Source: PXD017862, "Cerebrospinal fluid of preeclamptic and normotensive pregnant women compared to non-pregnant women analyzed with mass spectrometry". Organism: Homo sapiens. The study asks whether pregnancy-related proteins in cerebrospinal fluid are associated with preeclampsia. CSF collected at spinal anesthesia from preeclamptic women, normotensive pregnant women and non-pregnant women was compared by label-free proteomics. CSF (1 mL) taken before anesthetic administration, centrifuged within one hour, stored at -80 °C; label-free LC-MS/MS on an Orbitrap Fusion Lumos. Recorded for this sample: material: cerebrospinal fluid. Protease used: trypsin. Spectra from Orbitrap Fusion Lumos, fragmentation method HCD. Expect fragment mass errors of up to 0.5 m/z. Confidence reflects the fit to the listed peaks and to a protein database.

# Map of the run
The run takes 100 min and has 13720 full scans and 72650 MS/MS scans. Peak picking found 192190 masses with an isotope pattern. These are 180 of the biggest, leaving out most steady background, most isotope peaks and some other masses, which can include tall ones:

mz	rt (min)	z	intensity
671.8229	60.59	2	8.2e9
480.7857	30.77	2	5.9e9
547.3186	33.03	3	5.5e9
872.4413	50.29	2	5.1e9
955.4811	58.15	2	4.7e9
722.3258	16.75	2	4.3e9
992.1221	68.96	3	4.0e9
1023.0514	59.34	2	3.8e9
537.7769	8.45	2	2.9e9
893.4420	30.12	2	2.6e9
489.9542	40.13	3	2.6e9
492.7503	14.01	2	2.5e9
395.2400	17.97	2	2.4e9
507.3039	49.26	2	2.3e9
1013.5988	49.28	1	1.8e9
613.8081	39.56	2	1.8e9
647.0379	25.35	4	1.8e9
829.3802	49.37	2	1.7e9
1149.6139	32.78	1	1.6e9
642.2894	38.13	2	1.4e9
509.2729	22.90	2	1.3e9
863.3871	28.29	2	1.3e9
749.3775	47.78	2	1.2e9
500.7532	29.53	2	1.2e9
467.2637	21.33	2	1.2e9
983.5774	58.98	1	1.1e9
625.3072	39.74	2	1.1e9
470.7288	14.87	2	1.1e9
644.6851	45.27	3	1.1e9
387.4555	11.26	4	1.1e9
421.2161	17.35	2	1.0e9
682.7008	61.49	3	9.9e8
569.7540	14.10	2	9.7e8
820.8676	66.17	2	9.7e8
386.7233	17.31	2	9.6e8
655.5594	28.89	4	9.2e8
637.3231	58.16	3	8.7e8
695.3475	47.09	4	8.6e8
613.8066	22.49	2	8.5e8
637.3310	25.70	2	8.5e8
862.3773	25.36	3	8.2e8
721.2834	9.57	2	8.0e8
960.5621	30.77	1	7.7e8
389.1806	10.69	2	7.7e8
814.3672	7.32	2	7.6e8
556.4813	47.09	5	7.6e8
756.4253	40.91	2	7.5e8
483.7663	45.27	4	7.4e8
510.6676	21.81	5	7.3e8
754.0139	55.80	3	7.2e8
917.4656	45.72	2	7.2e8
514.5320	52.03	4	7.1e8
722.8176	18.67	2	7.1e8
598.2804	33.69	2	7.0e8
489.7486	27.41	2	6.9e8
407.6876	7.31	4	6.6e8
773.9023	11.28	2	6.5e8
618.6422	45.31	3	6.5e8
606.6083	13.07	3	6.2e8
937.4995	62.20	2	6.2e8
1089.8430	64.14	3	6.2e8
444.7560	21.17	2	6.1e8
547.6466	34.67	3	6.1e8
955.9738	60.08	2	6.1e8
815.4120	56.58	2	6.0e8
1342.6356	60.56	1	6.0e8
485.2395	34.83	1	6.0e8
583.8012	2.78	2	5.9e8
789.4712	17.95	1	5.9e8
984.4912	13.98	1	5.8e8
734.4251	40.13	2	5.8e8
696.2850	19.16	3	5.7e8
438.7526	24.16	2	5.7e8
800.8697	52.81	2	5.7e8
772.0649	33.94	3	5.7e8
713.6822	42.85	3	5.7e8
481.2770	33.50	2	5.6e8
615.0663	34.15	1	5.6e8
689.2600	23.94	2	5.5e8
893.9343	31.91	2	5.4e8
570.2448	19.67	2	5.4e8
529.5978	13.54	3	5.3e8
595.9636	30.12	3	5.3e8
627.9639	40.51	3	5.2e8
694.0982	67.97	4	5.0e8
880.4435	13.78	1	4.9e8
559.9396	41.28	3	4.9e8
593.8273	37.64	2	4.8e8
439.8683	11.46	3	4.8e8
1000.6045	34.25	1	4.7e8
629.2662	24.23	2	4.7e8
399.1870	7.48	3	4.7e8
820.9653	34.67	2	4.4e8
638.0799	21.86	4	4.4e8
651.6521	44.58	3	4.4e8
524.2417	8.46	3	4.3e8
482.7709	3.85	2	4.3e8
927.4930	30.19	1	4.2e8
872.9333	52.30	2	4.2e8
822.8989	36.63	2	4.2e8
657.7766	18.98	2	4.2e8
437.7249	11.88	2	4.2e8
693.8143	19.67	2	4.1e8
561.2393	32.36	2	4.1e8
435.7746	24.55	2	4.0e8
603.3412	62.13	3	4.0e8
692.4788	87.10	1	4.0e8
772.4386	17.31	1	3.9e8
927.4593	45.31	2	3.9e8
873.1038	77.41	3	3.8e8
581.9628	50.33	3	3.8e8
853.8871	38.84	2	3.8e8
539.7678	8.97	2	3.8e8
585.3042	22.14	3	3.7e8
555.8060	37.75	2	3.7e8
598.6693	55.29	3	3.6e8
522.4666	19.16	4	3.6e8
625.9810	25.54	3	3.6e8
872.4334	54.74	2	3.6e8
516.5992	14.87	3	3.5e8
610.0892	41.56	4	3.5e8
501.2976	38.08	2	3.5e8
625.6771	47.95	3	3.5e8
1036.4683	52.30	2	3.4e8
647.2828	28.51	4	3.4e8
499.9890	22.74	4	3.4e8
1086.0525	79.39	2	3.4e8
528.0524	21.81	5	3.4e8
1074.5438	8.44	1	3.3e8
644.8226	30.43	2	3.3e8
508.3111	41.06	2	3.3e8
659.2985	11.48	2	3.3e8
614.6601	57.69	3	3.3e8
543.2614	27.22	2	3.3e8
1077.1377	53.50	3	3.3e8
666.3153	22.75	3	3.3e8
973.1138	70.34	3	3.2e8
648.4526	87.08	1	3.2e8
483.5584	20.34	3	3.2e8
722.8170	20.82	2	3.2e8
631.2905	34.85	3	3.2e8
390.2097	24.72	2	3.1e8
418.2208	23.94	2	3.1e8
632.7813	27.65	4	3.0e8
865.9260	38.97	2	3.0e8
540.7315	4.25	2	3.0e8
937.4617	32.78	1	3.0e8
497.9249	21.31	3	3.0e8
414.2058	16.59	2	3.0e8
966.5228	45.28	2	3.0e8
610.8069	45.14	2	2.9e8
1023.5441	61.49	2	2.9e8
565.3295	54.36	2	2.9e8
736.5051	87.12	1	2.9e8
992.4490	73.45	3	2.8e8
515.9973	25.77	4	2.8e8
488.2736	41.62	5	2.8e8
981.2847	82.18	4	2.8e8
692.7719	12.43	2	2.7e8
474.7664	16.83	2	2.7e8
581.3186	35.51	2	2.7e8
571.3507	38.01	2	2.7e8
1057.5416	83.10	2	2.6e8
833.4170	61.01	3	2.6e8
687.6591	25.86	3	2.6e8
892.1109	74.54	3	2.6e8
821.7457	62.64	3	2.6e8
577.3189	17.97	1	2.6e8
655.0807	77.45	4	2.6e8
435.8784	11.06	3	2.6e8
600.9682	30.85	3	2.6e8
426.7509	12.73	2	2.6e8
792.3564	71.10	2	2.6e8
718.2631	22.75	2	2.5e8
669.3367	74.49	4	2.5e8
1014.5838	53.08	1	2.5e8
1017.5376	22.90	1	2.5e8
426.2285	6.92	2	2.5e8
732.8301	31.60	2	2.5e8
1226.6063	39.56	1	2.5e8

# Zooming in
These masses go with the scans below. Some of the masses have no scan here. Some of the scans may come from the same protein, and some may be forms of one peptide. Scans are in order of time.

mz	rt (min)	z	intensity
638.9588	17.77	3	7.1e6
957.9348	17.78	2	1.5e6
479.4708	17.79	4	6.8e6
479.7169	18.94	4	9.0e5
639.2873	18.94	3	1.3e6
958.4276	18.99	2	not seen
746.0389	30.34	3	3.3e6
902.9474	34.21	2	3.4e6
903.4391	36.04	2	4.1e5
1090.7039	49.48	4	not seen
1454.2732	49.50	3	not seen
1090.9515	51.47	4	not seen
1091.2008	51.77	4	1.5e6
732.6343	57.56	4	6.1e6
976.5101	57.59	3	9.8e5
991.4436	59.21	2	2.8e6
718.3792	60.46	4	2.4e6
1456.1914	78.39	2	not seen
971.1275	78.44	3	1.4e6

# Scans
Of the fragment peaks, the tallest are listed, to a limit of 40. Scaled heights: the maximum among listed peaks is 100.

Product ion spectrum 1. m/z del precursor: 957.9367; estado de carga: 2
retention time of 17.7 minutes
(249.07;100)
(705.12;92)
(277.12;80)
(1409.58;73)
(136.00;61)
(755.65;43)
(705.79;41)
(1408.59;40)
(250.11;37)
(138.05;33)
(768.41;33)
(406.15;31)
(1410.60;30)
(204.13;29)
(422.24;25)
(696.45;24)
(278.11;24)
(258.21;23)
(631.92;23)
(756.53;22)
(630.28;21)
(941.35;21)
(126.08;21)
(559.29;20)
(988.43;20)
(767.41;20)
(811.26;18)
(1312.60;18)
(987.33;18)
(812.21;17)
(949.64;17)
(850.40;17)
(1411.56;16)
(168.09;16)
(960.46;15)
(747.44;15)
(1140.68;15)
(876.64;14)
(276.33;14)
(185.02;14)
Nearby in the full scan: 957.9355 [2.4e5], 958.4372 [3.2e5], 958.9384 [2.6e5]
Rank 1: YLETPGDENEHAHFQK (near certain)
Protein: Amyloid-beta precursor protein (APP, P05067)
Explained peaks: 422.24 y3+; 559.29 y4+; 630.28 y5+; 767.41 y6+; 1408.59 y12+; 705.12 y12++; 755.65 y13++; 876.64 y15++; 277.12 b2+; 406.15 b3+; 747.44 b13++; 258.21 y2-NH3+; 249.07 a2+

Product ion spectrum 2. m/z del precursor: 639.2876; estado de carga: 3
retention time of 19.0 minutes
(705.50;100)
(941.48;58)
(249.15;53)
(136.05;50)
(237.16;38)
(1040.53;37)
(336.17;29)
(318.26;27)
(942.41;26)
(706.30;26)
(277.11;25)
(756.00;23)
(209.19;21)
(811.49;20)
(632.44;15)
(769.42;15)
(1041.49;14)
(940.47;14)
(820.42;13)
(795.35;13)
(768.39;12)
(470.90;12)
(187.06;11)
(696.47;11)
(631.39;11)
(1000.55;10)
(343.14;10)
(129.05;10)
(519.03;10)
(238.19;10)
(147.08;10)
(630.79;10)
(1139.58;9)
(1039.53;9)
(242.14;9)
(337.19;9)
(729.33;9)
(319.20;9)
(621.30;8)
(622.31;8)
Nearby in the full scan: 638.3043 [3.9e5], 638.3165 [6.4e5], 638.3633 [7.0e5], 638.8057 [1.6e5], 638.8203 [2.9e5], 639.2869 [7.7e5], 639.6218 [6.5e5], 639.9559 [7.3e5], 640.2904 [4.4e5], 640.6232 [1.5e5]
Relative to scan 1, this peptide measures about 0.98 Da heavier. Recurring here: scan 1's b2+, y12++ and y13++.
Rank 1: YLETPGDENEHAHFQ[Deamidated]K (very likely)
Protein: Amyloid-beta precursor protein (APP, P05067)
Explained peaks: 147.08 y1+; 631.39 y5+; 768.39 y6+; 705.50 y12++; 470.90 y12+++; 756.00 y13++; 820.42 y14++; 277.11 b2+; 129.05 y1-H2O+; 696.47 y12-H2O++; 811.49 y14-H2O++; 249.15 a2+; 136.05 imm Y

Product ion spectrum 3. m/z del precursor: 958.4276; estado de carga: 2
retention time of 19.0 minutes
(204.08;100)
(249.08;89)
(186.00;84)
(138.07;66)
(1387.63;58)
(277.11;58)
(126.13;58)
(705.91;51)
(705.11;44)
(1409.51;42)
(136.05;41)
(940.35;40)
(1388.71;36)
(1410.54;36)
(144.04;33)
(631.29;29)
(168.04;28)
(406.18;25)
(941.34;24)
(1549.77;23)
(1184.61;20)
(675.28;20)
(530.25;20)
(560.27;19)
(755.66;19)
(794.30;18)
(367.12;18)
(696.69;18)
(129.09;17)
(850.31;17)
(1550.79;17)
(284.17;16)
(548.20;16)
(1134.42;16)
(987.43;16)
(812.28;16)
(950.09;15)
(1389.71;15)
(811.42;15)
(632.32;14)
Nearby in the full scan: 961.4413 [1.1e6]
The same neutral mass as scan 2, at another charge and at about the same time. The peaks in common include scan 2's b2+, y5+ and y12++.
Rank 1: YLETPGDENEHAHFQ[Deamidated]K (likely)
Protein: Amyloid-beta precursor protein (APP, P05067), if the peptide is right
Explained peaks: 560.27 y4+; 631.29 y5+; 1409.51 y12+; 705.11 y12++; 277.11 b2+; 406.18 b3+; 129.09 y1-H2O+; 811.42 y14-H2O++; 249.08 a2+; 632.32 y5+ 13C; 1410.54 y12+ 13C

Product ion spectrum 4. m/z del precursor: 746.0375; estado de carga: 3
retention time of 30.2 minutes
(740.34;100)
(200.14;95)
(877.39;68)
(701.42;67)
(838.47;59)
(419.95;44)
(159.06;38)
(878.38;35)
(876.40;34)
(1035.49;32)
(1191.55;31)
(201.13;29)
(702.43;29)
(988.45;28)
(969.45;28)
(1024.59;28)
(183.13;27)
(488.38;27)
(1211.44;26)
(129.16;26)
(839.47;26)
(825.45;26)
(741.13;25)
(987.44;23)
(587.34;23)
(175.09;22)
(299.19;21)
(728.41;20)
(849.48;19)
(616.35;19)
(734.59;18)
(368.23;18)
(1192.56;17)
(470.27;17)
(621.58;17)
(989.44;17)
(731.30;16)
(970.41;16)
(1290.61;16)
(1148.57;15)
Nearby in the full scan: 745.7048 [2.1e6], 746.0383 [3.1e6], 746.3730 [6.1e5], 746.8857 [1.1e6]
Rank 1: GNSDRPLNDNQWHNVVITR with an M+1 precursor (likely)
Protein: Neurexin-3 (NRXN3, Q9Y4C0), if the peptide is right
Explained peaks: 175.09 y1+; 488.38 y4+; 587.34 y5+; 701.42 y6+; 838.47 y7+; 419.95 y7++; 1024.59 y8+; 621.58 y15+++; 740.34 b7+; 969.45 b9+; 1211.44 b11+; 616.35 b16+++; 470.27 y4-H2O+; 159.06 imm W; 702.43 y6+ 13C; 839.47 y7+ 13C; 970.41 b9+ 13C

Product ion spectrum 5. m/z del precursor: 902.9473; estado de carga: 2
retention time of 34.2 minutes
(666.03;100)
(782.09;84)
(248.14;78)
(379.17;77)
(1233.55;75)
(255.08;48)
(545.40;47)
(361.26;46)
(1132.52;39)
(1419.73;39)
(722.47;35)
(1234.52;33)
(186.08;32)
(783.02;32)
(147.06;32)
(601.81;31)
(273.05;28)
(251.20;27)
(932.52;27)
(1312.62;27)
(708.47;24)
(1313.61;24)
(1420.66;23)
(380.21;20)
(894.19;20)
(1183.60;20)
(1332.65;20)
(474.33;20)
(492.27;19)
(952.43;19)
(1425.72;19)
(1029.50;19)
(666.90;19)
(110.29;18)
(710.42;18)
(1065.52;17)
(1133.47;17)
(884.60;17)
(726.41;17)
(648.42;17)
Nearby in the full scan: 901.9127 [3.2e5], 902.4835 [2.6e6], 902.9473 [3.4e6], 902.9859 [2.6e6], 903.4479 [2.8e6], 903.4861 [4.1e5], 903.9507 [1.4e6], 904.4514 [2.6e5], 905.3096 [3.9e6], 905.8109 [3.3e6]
Rank 1: GQSISVTSIRPC[Carbamidomethyl]AAETQ (near certain)
Protein: Complement component C7 (C7, P10643)
Explained peaks: 147.06 y1+; 248.14 y2+; 932.52 y8+; 1132.52 y10+; 1233.55 y11+; 1332.65 y12+; 1419.73 y13+; 710.42 y13++; 186.08 b2+; 273.05 b3+; 1029.50 b10+; 255.08 b3-H2O+; 894.19 prec-H2O++; 1133.47 y10+ 13C; 1234.52 y11+ 13C; 1420.66 y13+ 13C

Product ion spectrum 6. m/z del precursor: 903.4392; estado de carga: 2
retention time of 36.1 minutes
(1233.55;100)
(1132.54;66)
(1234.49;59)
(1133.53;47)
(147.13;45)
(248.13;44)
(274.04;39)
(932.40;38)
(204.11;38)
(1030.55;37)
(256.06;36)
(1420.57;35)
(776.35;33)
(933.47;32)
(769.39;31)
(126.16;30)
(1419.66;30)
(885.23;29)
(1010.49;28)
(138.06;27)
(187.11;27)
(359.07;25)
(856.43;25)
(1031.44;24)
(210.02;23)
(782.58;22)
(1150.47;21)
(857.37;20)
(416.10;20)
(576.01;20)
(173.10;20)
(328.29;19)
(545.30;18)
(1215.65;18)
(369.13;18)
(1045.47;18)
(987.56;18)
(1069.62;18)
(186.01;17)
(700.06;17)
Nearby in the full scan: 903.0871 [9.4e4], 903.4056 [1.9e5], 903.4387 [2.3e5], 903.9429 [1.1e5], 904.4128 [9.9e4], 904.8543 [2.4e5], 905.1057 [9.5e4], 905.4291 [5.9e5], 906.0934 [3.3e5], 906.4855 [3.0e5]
Relative to scan 5, the neutral mass is about 0.98 Da heavier. Recurring here: scan 5's y1+, y2+, y8+, y10+, y11+ and y13+.
Rank 1: GQ[Deamidated]SISVTSIRPC[Carbamidomethyl]AAETQ (very likely)
Protein: Complement component C7 (C7, P10643)
Explained peaks: 147.13 y1+; 248.13 y2+; 776.35 y7+; 932.40 y8+; 1045.47 y9+; 1132.54 y10+; 1233.55 y11+; 1419.66 y13+; 187.11 b2+; 274.04 b3+; 1030.55 b10+; 1215.65 y11-H2O+; 256.06 b3-H2O+; 369.13 b4-H2O+; 856.43 b9-H2O+; 545.30 a6+; 359.07 y3-H2O+ or a4+; 1031.44 b10+ 13C; 1133.53 y10+ 13C; 1234.49 y11+ 13C

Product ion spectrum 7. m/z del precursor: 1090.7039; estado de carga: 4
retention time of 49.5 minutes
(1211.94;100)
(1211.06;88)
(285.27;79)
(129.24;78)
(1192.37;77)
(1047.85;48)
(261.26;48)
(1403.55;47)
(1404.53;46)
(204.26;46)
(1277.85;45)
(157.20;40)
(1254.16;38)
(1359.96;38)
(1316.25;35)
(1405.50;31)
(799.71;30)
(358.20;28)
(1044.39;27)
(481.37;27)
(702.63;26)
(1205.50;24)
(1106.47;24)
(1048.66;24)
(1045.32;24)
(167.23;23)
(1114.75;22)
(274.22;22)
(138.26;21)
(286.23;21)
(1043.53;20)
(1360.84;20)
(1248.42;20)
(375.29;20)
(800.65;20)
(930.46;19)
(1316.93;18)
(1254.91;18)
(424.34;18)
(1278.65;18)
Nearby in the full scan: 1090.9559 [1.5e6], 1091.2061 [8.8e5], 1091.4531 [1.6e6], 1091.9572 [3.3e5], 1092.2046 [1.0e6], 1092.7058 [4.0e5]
Rank 1: GVQMDAEGPC[Carbamidomethyl]GERPC[Carbamidomethyl]ENGGIC[Carbamidomethyl]FLLDGHPTC[Carbamidomethyl]DC[Carbamidomethyl]STTGYGGK (very likely)
Protein: Neurexin-3 (NRXN3, Q9Y4C0)
Explained peaks: 204.26 y2+; 261.26 y3+; 424.34 y4+; 481.37 y5+; 930.46 y9+; 1205.50 y11+; 1403.55 y13+; 702.63 y13++; 799.71 y15++; 1043.53 y19++; 157.20 b2+; 285.27 b3+; 1211.94 b22++; 1114.75 y20-H2O++; 129.24 a2+ or y1-H2O+; 1404.53 y13+ 13C

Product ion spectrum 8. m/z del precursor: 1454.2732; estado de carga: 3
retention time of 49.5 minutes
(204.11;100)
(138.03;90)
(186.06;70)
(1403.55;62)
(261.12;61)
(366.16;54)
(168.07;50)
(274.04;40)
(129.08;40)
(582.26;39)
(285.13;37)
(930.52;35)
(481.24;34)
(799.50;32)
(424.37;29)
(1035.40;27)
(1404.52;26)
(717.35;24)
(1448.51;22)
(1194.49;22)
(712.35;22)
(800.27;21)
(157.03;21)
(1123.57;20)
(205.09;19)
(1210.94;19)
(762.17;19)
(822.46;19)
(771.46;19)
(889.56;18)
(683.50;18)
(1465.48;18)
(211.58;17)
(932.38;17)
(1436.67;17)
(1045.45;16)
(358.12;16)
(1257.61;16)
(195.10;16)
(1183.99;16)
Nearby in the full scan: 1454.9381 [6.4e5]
Rank 1: GVQMDAEGPC[Carbamidomethyl]GERPC[Carbamidomethyl]ENGGIC[Carbamidomethyl]FLLDGHPTC[Carbamidomethyl]DC[Carbamidomethyl]STTGYGGK with an M+1 precursor (very likely); GVQMDAEGPC[Carbamidomethyl]GERPC[Carbamidomethyl]EN[Deamidated]GGIC[Carbamidomethyl]FLLDGHPTC[Carbamidomethyl]DC[Carbamidomethyl]STTGYGGK (long shot)
Protein: Neurexin-3 (NRXN3, Q9Y4C0)
Explained peaks, taking the likeliest candidate: 204.11 y2+; 261.12 y3+; 424.37 y4+; 481.24 y5+; 582.26 y6+; 683.50 y7+; 930.52 y9+; 1045.45 y10+; 1403.55 y13+; 799.50 y15++; 1123.57 y20++; 157.03 b2+; 285.13 b3+; 366.16 b7++; 186.06 y2-H2O+; 129.08 a2+ or y1-H2O+; 1404.52 y13+ 13C

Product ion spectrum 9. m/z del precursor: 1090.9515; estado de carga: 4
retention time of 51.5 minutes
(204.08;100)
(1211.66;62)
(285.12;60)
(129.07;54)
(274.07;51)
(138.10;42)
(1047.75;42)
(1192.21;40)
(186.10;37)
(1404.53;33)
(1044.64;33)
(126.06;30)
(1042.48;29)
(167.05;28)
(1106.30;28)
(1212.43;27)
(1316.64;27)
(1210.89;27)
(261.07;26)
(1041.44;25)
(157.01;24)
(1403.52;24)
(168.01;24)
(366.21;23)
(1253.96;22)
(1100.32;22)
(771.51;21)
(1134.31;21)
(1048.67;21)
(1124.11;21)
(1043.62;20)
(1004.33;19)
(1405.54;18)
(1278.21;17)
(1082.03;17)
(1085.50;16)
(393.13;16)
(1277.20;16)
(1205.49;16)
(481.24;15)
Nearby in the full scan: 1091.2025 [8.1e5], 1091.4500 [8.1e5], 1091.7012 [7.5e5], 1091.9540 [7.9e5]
Rank 1: GVQMDAEGPC[Carbamidomethyl]GERPC[Carbamidomethyl]EN[Deamidated]GGIC[Carbamidomethyl]FLLDGHPTC[Carbamidomethyl]DC[Carbamidomethyl]STTGYGGK (toss-up); GVQMDAEGPC[Carbamidomethyl]GERPC[Carbamidomethyl]ENGGIC[Carbamidomethyl]FLLDGHPTC[Carbamidomethyl]DC[Carbamidomethyl]STTGYGGK with an M+1 precursor (long shot)
Protein: Neurexin-3 (NRXN3, Q9Y4C0), if the peptide is right
Explained peaks, taking the likeliest candidate: 204.08 y2+; 261.07 y3+; 481.24 y5+; 1205.49 y11+; 1403.52 y13+; 1210.89 y33+++; 1253.96 y34+++; 157.01 b2+; 285.12 b3+; 366.21 b7++; 1211.66 b22++; 186.10 y2-H2O+; 129.07 a2+ or y1-H2O+; 1106.30 y30+++ or b30+++

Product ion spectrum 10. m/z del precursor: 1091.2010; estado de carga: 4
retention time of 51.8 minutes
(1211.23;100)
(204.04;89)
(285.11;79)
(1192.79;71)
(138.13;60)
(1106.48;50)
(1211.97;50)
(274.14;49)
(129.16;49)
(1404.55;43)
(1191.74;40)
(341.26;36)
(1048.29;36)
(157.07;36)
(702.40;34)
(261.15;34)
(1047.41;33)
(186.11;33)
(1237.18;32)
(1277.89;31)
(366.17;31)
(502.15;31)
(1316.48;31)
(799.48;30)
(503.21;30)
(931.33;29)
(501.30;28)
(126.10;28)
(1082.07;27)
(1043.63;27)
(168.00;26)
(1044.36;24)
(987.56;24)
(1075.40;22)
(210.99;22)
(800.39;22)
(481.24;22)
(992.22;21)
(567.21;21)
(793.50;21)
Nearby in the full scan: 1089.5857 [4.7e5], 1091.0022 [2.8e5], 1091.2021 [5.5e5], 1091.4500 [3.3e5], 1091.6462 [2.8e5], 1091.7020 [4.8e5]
Rank 1: GVQMDAEGPC[Carbamidomethyl]GERPC[Carbamidomethyl]EN[Deamidated]GGIC[Carbamidomethyl]FLLDGHPTC[Carbamidomethyl]DC[Carbamidomethyl]STTGYGGK with an M+1 precursor (very likely)
Protein: Neurexin-3 (NRXN3, Q9Y4C0)
Explained peaks: 204.04 y2+; 261.15 y3+; 481.24 y5+; 702.40 y13++; 799.48 y15++; 1043.63 y19++; 1237.18 y23++; 992.22 y27+++; 1044.36 y28+++; 1277.89 y35+++; 157.07 b2+; 285.11 b3+; 1211.97 b22++; 186.11 y2-H2O+; 129.16 a2+ or y1-H2O+; 1106.48 y30+++ or b30+++

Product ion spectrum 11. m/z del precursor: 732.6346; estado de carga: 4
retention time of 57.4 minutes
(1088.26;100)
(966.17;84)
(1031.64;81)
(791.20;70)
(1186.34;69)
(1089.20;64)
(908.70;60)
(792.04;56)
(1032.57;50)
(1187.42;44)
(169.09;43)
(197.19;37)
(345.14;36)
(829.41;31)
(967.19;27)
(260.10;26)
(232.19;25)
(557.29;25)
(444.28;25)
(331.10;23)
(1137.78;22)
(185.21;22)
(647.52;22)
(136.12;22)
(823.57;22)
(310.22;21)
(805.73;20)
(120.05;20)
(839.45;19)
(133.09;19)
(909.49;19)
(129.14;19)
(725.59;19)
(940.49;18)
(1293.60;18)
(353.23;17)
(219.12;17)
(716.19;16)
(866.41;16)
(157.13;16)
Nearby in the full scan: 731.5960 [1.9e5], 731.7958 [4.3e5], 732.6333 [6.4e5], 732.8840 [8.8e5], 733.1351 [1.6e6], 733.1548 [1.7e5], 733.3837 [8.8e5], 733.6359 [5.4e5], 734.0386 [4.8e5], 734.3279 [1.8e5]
Rank 1: IAC[Carbamidomethyl]VLPVLMDGIQSHPQKPFYTVGEK (near certain)
Protein: Complement component C7 (C7, P10643)
Explained peaks: 940.49 y8+; 1293.60 y11+; 647.52 y11++; 716.19 y12++; 823.57 y14++; 908.70 y16++; 966.17 y17++; 1031.64 y18++; 1088.26 y19++; 1137.78 y20++; 1186.34 y21++; 791.20 y21+++; 185.21 b2+; 345.14 b3+; 444.28 b4+; 557.29 b5+; 129.14 y1-H2O+; 157.13 a2+; 866.41 b8+ or b16++; 120.05 imm F; 136.12 imm Y

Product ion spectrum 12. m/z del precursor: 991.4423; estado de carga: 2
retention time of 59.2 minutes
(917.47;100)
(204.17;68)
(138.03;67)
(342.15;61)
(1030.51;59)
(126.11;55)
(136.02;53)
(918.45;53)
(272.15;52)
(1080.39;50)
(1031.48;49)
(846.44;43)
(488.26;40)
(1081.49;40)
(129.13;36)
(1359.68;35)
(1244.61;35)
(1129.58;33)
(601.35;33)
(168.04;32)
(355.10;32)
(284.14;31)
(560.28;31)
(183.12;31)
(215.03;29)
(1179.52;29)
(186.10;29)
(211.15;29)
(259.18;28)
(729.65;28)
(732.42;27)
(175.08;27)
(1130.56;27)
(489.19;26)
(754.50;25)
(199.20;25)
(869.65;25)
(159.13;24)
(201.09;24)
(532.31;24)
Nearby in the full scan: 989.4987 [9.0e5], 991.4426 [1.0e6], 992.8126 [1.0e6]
Rank 1: EQ[Deamidated]NYSDDVLANMISEPR (likely); EQN[Deamidated]YSDDVLANMISEPR (long shot)
Protein: Amyloid-beta precursor protein (APP, P05067)
Explained peaks, taking the likeliest candidate: 175.08 y1+; 272.15 y2+; 488.26 y4+; 601.35 y5+; 732.42 y6+; 846.44 y7+; 917.47 y8+; 1030.51 y9+; 1129.58 y10+; 1244.61 y11+; 1359.68 y12+; 259.18 b2+; 355.10 b3-H2O+; 136.02 imm Y; 918.45 y8+ 13C; 1031.48 y9+ 13C; 1130.56 y10+ 13C

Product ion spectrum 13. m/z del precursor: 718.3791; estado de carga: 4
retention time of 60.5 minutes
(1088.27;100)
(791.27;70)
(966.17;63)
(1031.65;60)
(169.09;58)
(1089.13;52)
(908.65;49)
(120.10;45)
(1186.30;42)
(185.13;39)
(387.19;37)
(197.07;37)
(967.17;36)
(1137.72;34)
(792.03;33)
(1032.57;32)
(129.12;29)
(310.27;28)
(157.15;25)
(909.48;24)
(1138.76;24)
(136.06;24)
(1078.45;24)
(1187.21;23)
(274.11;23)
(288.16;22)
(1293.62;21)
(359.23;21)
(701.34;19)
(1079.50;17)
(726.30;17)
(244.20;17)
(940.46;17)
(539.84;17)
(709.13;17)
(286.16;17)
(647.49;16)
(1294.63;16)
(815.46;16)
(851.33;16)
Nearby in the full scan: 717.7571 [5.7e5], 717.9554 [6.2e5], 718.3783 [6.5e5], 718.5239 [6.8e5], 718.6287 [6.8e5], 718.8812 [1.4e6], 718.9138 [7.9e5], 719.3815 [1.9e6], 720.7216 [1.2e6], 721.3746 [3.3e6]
Compared with scan 11, the neutral mass is about 57.02 Da lighter. Shared peaks include scan 11's b2+, y11+, y11++, y16++, y18++, y20++, y21++ and y21+++. Moved by the same mass: that scan's b3+ to 288.16, b4+ to 387.19.
Rank 1: IACVLPVLMDGIQSHPQKPFYTVGEK (very likely)
Protein: Complement component C7 (C7, P10643)
Explained peaks: 1293.62 y11+; 647.49 y11++; 908.65 y16++; 1031.65 y18++; 1137.72 y20++; 1186.30 y21++; 791.27 y21+++; 185.13 b2+; 288.16 b3+; 387.19 b4+; 129.12 y1-H2O+; 157.15 a2+; 359.23 a4+; 940.46 y8+ or b9+; 966.17 y17++ or b18++; 1088.27 y19++ or b20++; 120.10 imm F; 136.06 imm Y; 1294.63 y11+ 13C

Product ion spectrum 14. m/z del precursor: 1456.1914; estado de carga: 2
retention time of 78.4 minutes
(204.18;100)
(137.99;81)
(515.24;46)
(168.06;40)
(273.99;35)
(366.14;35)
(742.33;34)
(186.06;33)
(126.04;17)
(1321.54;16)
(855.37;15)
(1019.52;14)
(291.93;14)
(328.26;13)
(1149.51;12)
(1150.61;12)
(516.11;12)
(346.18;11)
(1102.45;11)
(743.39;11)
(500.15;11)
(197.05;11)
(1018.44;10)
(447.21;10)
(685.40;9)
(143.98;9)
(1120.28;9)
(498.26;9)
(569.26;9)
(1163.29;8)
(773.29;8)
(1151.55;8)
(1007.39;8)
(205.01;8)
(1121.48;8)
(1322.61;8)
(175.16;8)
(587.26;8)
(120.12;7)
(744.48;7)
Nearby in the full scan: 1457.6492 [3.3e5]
Rank 1: TPFTASGESEILDLEGDMYLGGLPENR (very likely)
Protein: Neurexin-3 (NRXN3, Q9Y4C0)
Explained peaks: 175.16 y1+; 515.24 y4+; 685.40 y6+; 742.33 y7+; 855.37 y8+; 1018.44 y9+; 1149.51 y10+; 1321.54 y12+; 346.18 b3+; 447.21 b4+; 1007.39 b10+; 498.26 y4-NH3+; 328.26 b3-H2O+; 500.15 b5-H2O+; 587.26 b6-H2O+; 773.29 b8-H2O+; 1102.45 b11-H2O+; 120.12 imm F; 516.11 y4+ 13C; 743.39 y7+ 13C; 1322.61 y12+ 13C

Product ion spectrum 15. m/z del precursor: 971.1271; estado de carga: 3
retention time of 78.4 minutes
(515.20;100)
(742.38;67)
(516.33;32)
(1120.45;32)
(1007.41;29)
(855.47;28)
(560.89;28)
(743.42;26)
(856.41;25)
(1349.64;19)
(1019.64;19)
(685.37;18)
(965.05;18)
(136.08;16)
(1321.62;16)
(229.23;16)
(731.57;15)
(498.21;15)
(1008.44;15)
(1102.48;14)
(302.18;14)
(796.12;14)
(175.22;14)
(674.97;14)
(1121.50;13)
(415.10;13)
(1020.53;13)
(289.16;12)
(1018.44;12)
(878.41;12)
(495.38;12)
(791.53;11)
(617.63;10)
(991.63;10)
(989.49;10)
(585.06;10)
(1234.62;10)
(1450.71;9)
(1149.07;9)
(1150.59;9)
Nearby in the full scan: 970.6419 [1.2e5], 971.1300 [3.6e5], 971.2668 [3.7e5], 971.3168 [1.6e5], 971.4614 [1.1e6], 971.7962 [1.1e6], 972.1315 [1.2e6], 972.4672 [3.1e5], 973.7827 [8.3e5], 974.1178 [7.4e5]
The same neutral mass as scan 14, in a different charge state and at about the same time. The peaks in common include scan 14's b10+, y1+, y4+, y6+, y7+, y8+, y9+ and y12+.
Rank 1: TPFTASGESEILDLEGDMYLGGLPENR (near certain)
Protein: Neurexin-3 (NRXN3, Q9Y4C0)
Explained peaks: 175.22 y1+; 289.16 y2+; 515.20 y4+; 685.37 y6+; 742.38 y7+; 855.47 y8+; 1018.44 y9+; 1321.62 y12+; 1450.71 y13+; 878.41 b9+; 1007.41 b10+; 1120.45 b11+; 560.89 b11++; 674.97 b13++; 731.57 b14++; 796.12 b15++; 498.21 y4-NH3+; 989.49 b10-H2O+; 1102.48 b11-H2O+; 136.08 imm Y; 516.33 y4+ 13C; 743.42 y7+ 13C; 1008.44 b10+ 13C; 1121.50 b11+ 13C

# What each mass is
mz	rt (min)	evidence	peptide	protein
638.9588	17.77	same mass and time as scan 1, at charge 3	YLETPGDENEHAHFQK	APP
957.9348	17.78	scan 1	YLETPGDENEHAHFQK	APP
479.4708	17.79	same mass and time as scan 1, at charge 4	YLETPGDENEHAHFQK	APP
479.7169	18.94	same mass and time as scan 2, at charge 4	YLETPGDENEHAHFQ[Deamidated]K	APP
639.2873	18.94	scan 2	YLETPGDENEHAHFQ[Deamidated]K	APP
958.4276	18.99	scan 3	YLETPGDENEHAHFQ[Deamidated]K (uncertain)	APP, if the peptide is right
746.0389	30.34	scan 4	GNSDRPLNDNQWHNVVITR with an M+1 precursor (uncertain)	NRXN3, if the peptide is right
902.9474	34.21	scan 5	GQSISVTSIRPC[Carbamidomethyl]AAETQ	C7
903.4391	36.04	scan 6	GQ[Deamidated]SISVTSIRPC[Carbamidomethyl]AAETQ	C7
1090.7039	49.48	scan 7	GVQMDAEGPC[Carbamidomethyl]GERPC[Carbamidomethyl]ENGGIC[Carbamidomethyl]FLLDGHPTC[Carbamidomethyl]DC[Carbamidomethyl]STTGYGGK	NRXN3
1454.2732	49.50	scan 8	GVQMDAEGPC[Carbamidomethyl]GERPC[Carbamidomethyl]ENGGIC[Carbamidomethyl]FLLDGHPTC[Carbamidomethyl]DC[Carbamidomethyl]STTGYGGK with an M+1 precursor	NRXN3
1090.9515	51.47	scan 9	GVQMDAEGPC[Carbamidomethyl]GERPC[Carbamidomethyl]EN[Deamidated]GGIC[Carbamidomethyl]FLLDGHPTC[Carbamidomethyl]DC[Carbamidomethyl]STTGYGGK (only a guess)	NRXN3, if the peptide is right
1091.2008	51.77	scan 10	GVQMDAEGPC[Carbamidomethyl]GERPC[Carbamidomethyl]EN[Deamidated]GGIC[Carbamidomethyl]FLLDGHPTC[Carbamidomethyl]DC[Carbamidomethyl]STTGYGGK with an M+1 precursor	NRXN3
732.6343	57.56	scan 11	IAC[Carbamidomethyl]VLPVLMDGIQSHPQKPFYTVGEK	C7
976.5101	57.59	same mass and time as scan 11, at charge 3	IAC[Carbamidomethyl]VLPVLMDGIQSHPQKPFYTVGEK	C7
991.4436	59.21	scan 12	EQ[Deamidated]NYSDDVLANMISEPR (site uncertain)	APP
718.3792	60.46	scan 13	IACVLPVLMDGIQSHPQKPFYTVGEK	C7
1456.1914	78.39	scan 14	TPFTASGESEILDLEGDMYLGGLPENR	NRXN3
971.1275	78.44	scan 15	TPFTASGESEILDLEGDMYLGGLPENR	NRXN3

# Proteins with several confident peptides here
- Scans 1, 2 and 12: 2 peptides of Amyloid-beta precursor protein (APP, P05067). These scans cover residues 378-393 and 569-585 of its 770 residues. Scan 3 may belong here too.
- Scans 5, 6, 11 and 13: 2 peptides of Complement component C7 (C7, P10643). These scans cover residues 629-654 and 827-843 of its 843 residues.
- Scans 7, 8, 10, 14 and 15: 2 peptides of Neurexin-3 (NRXN3, Q9Y4C0). These scans cover residues 193-232 and 563-589 of its 1643 residues. Scans 4 and 9 may belong here too.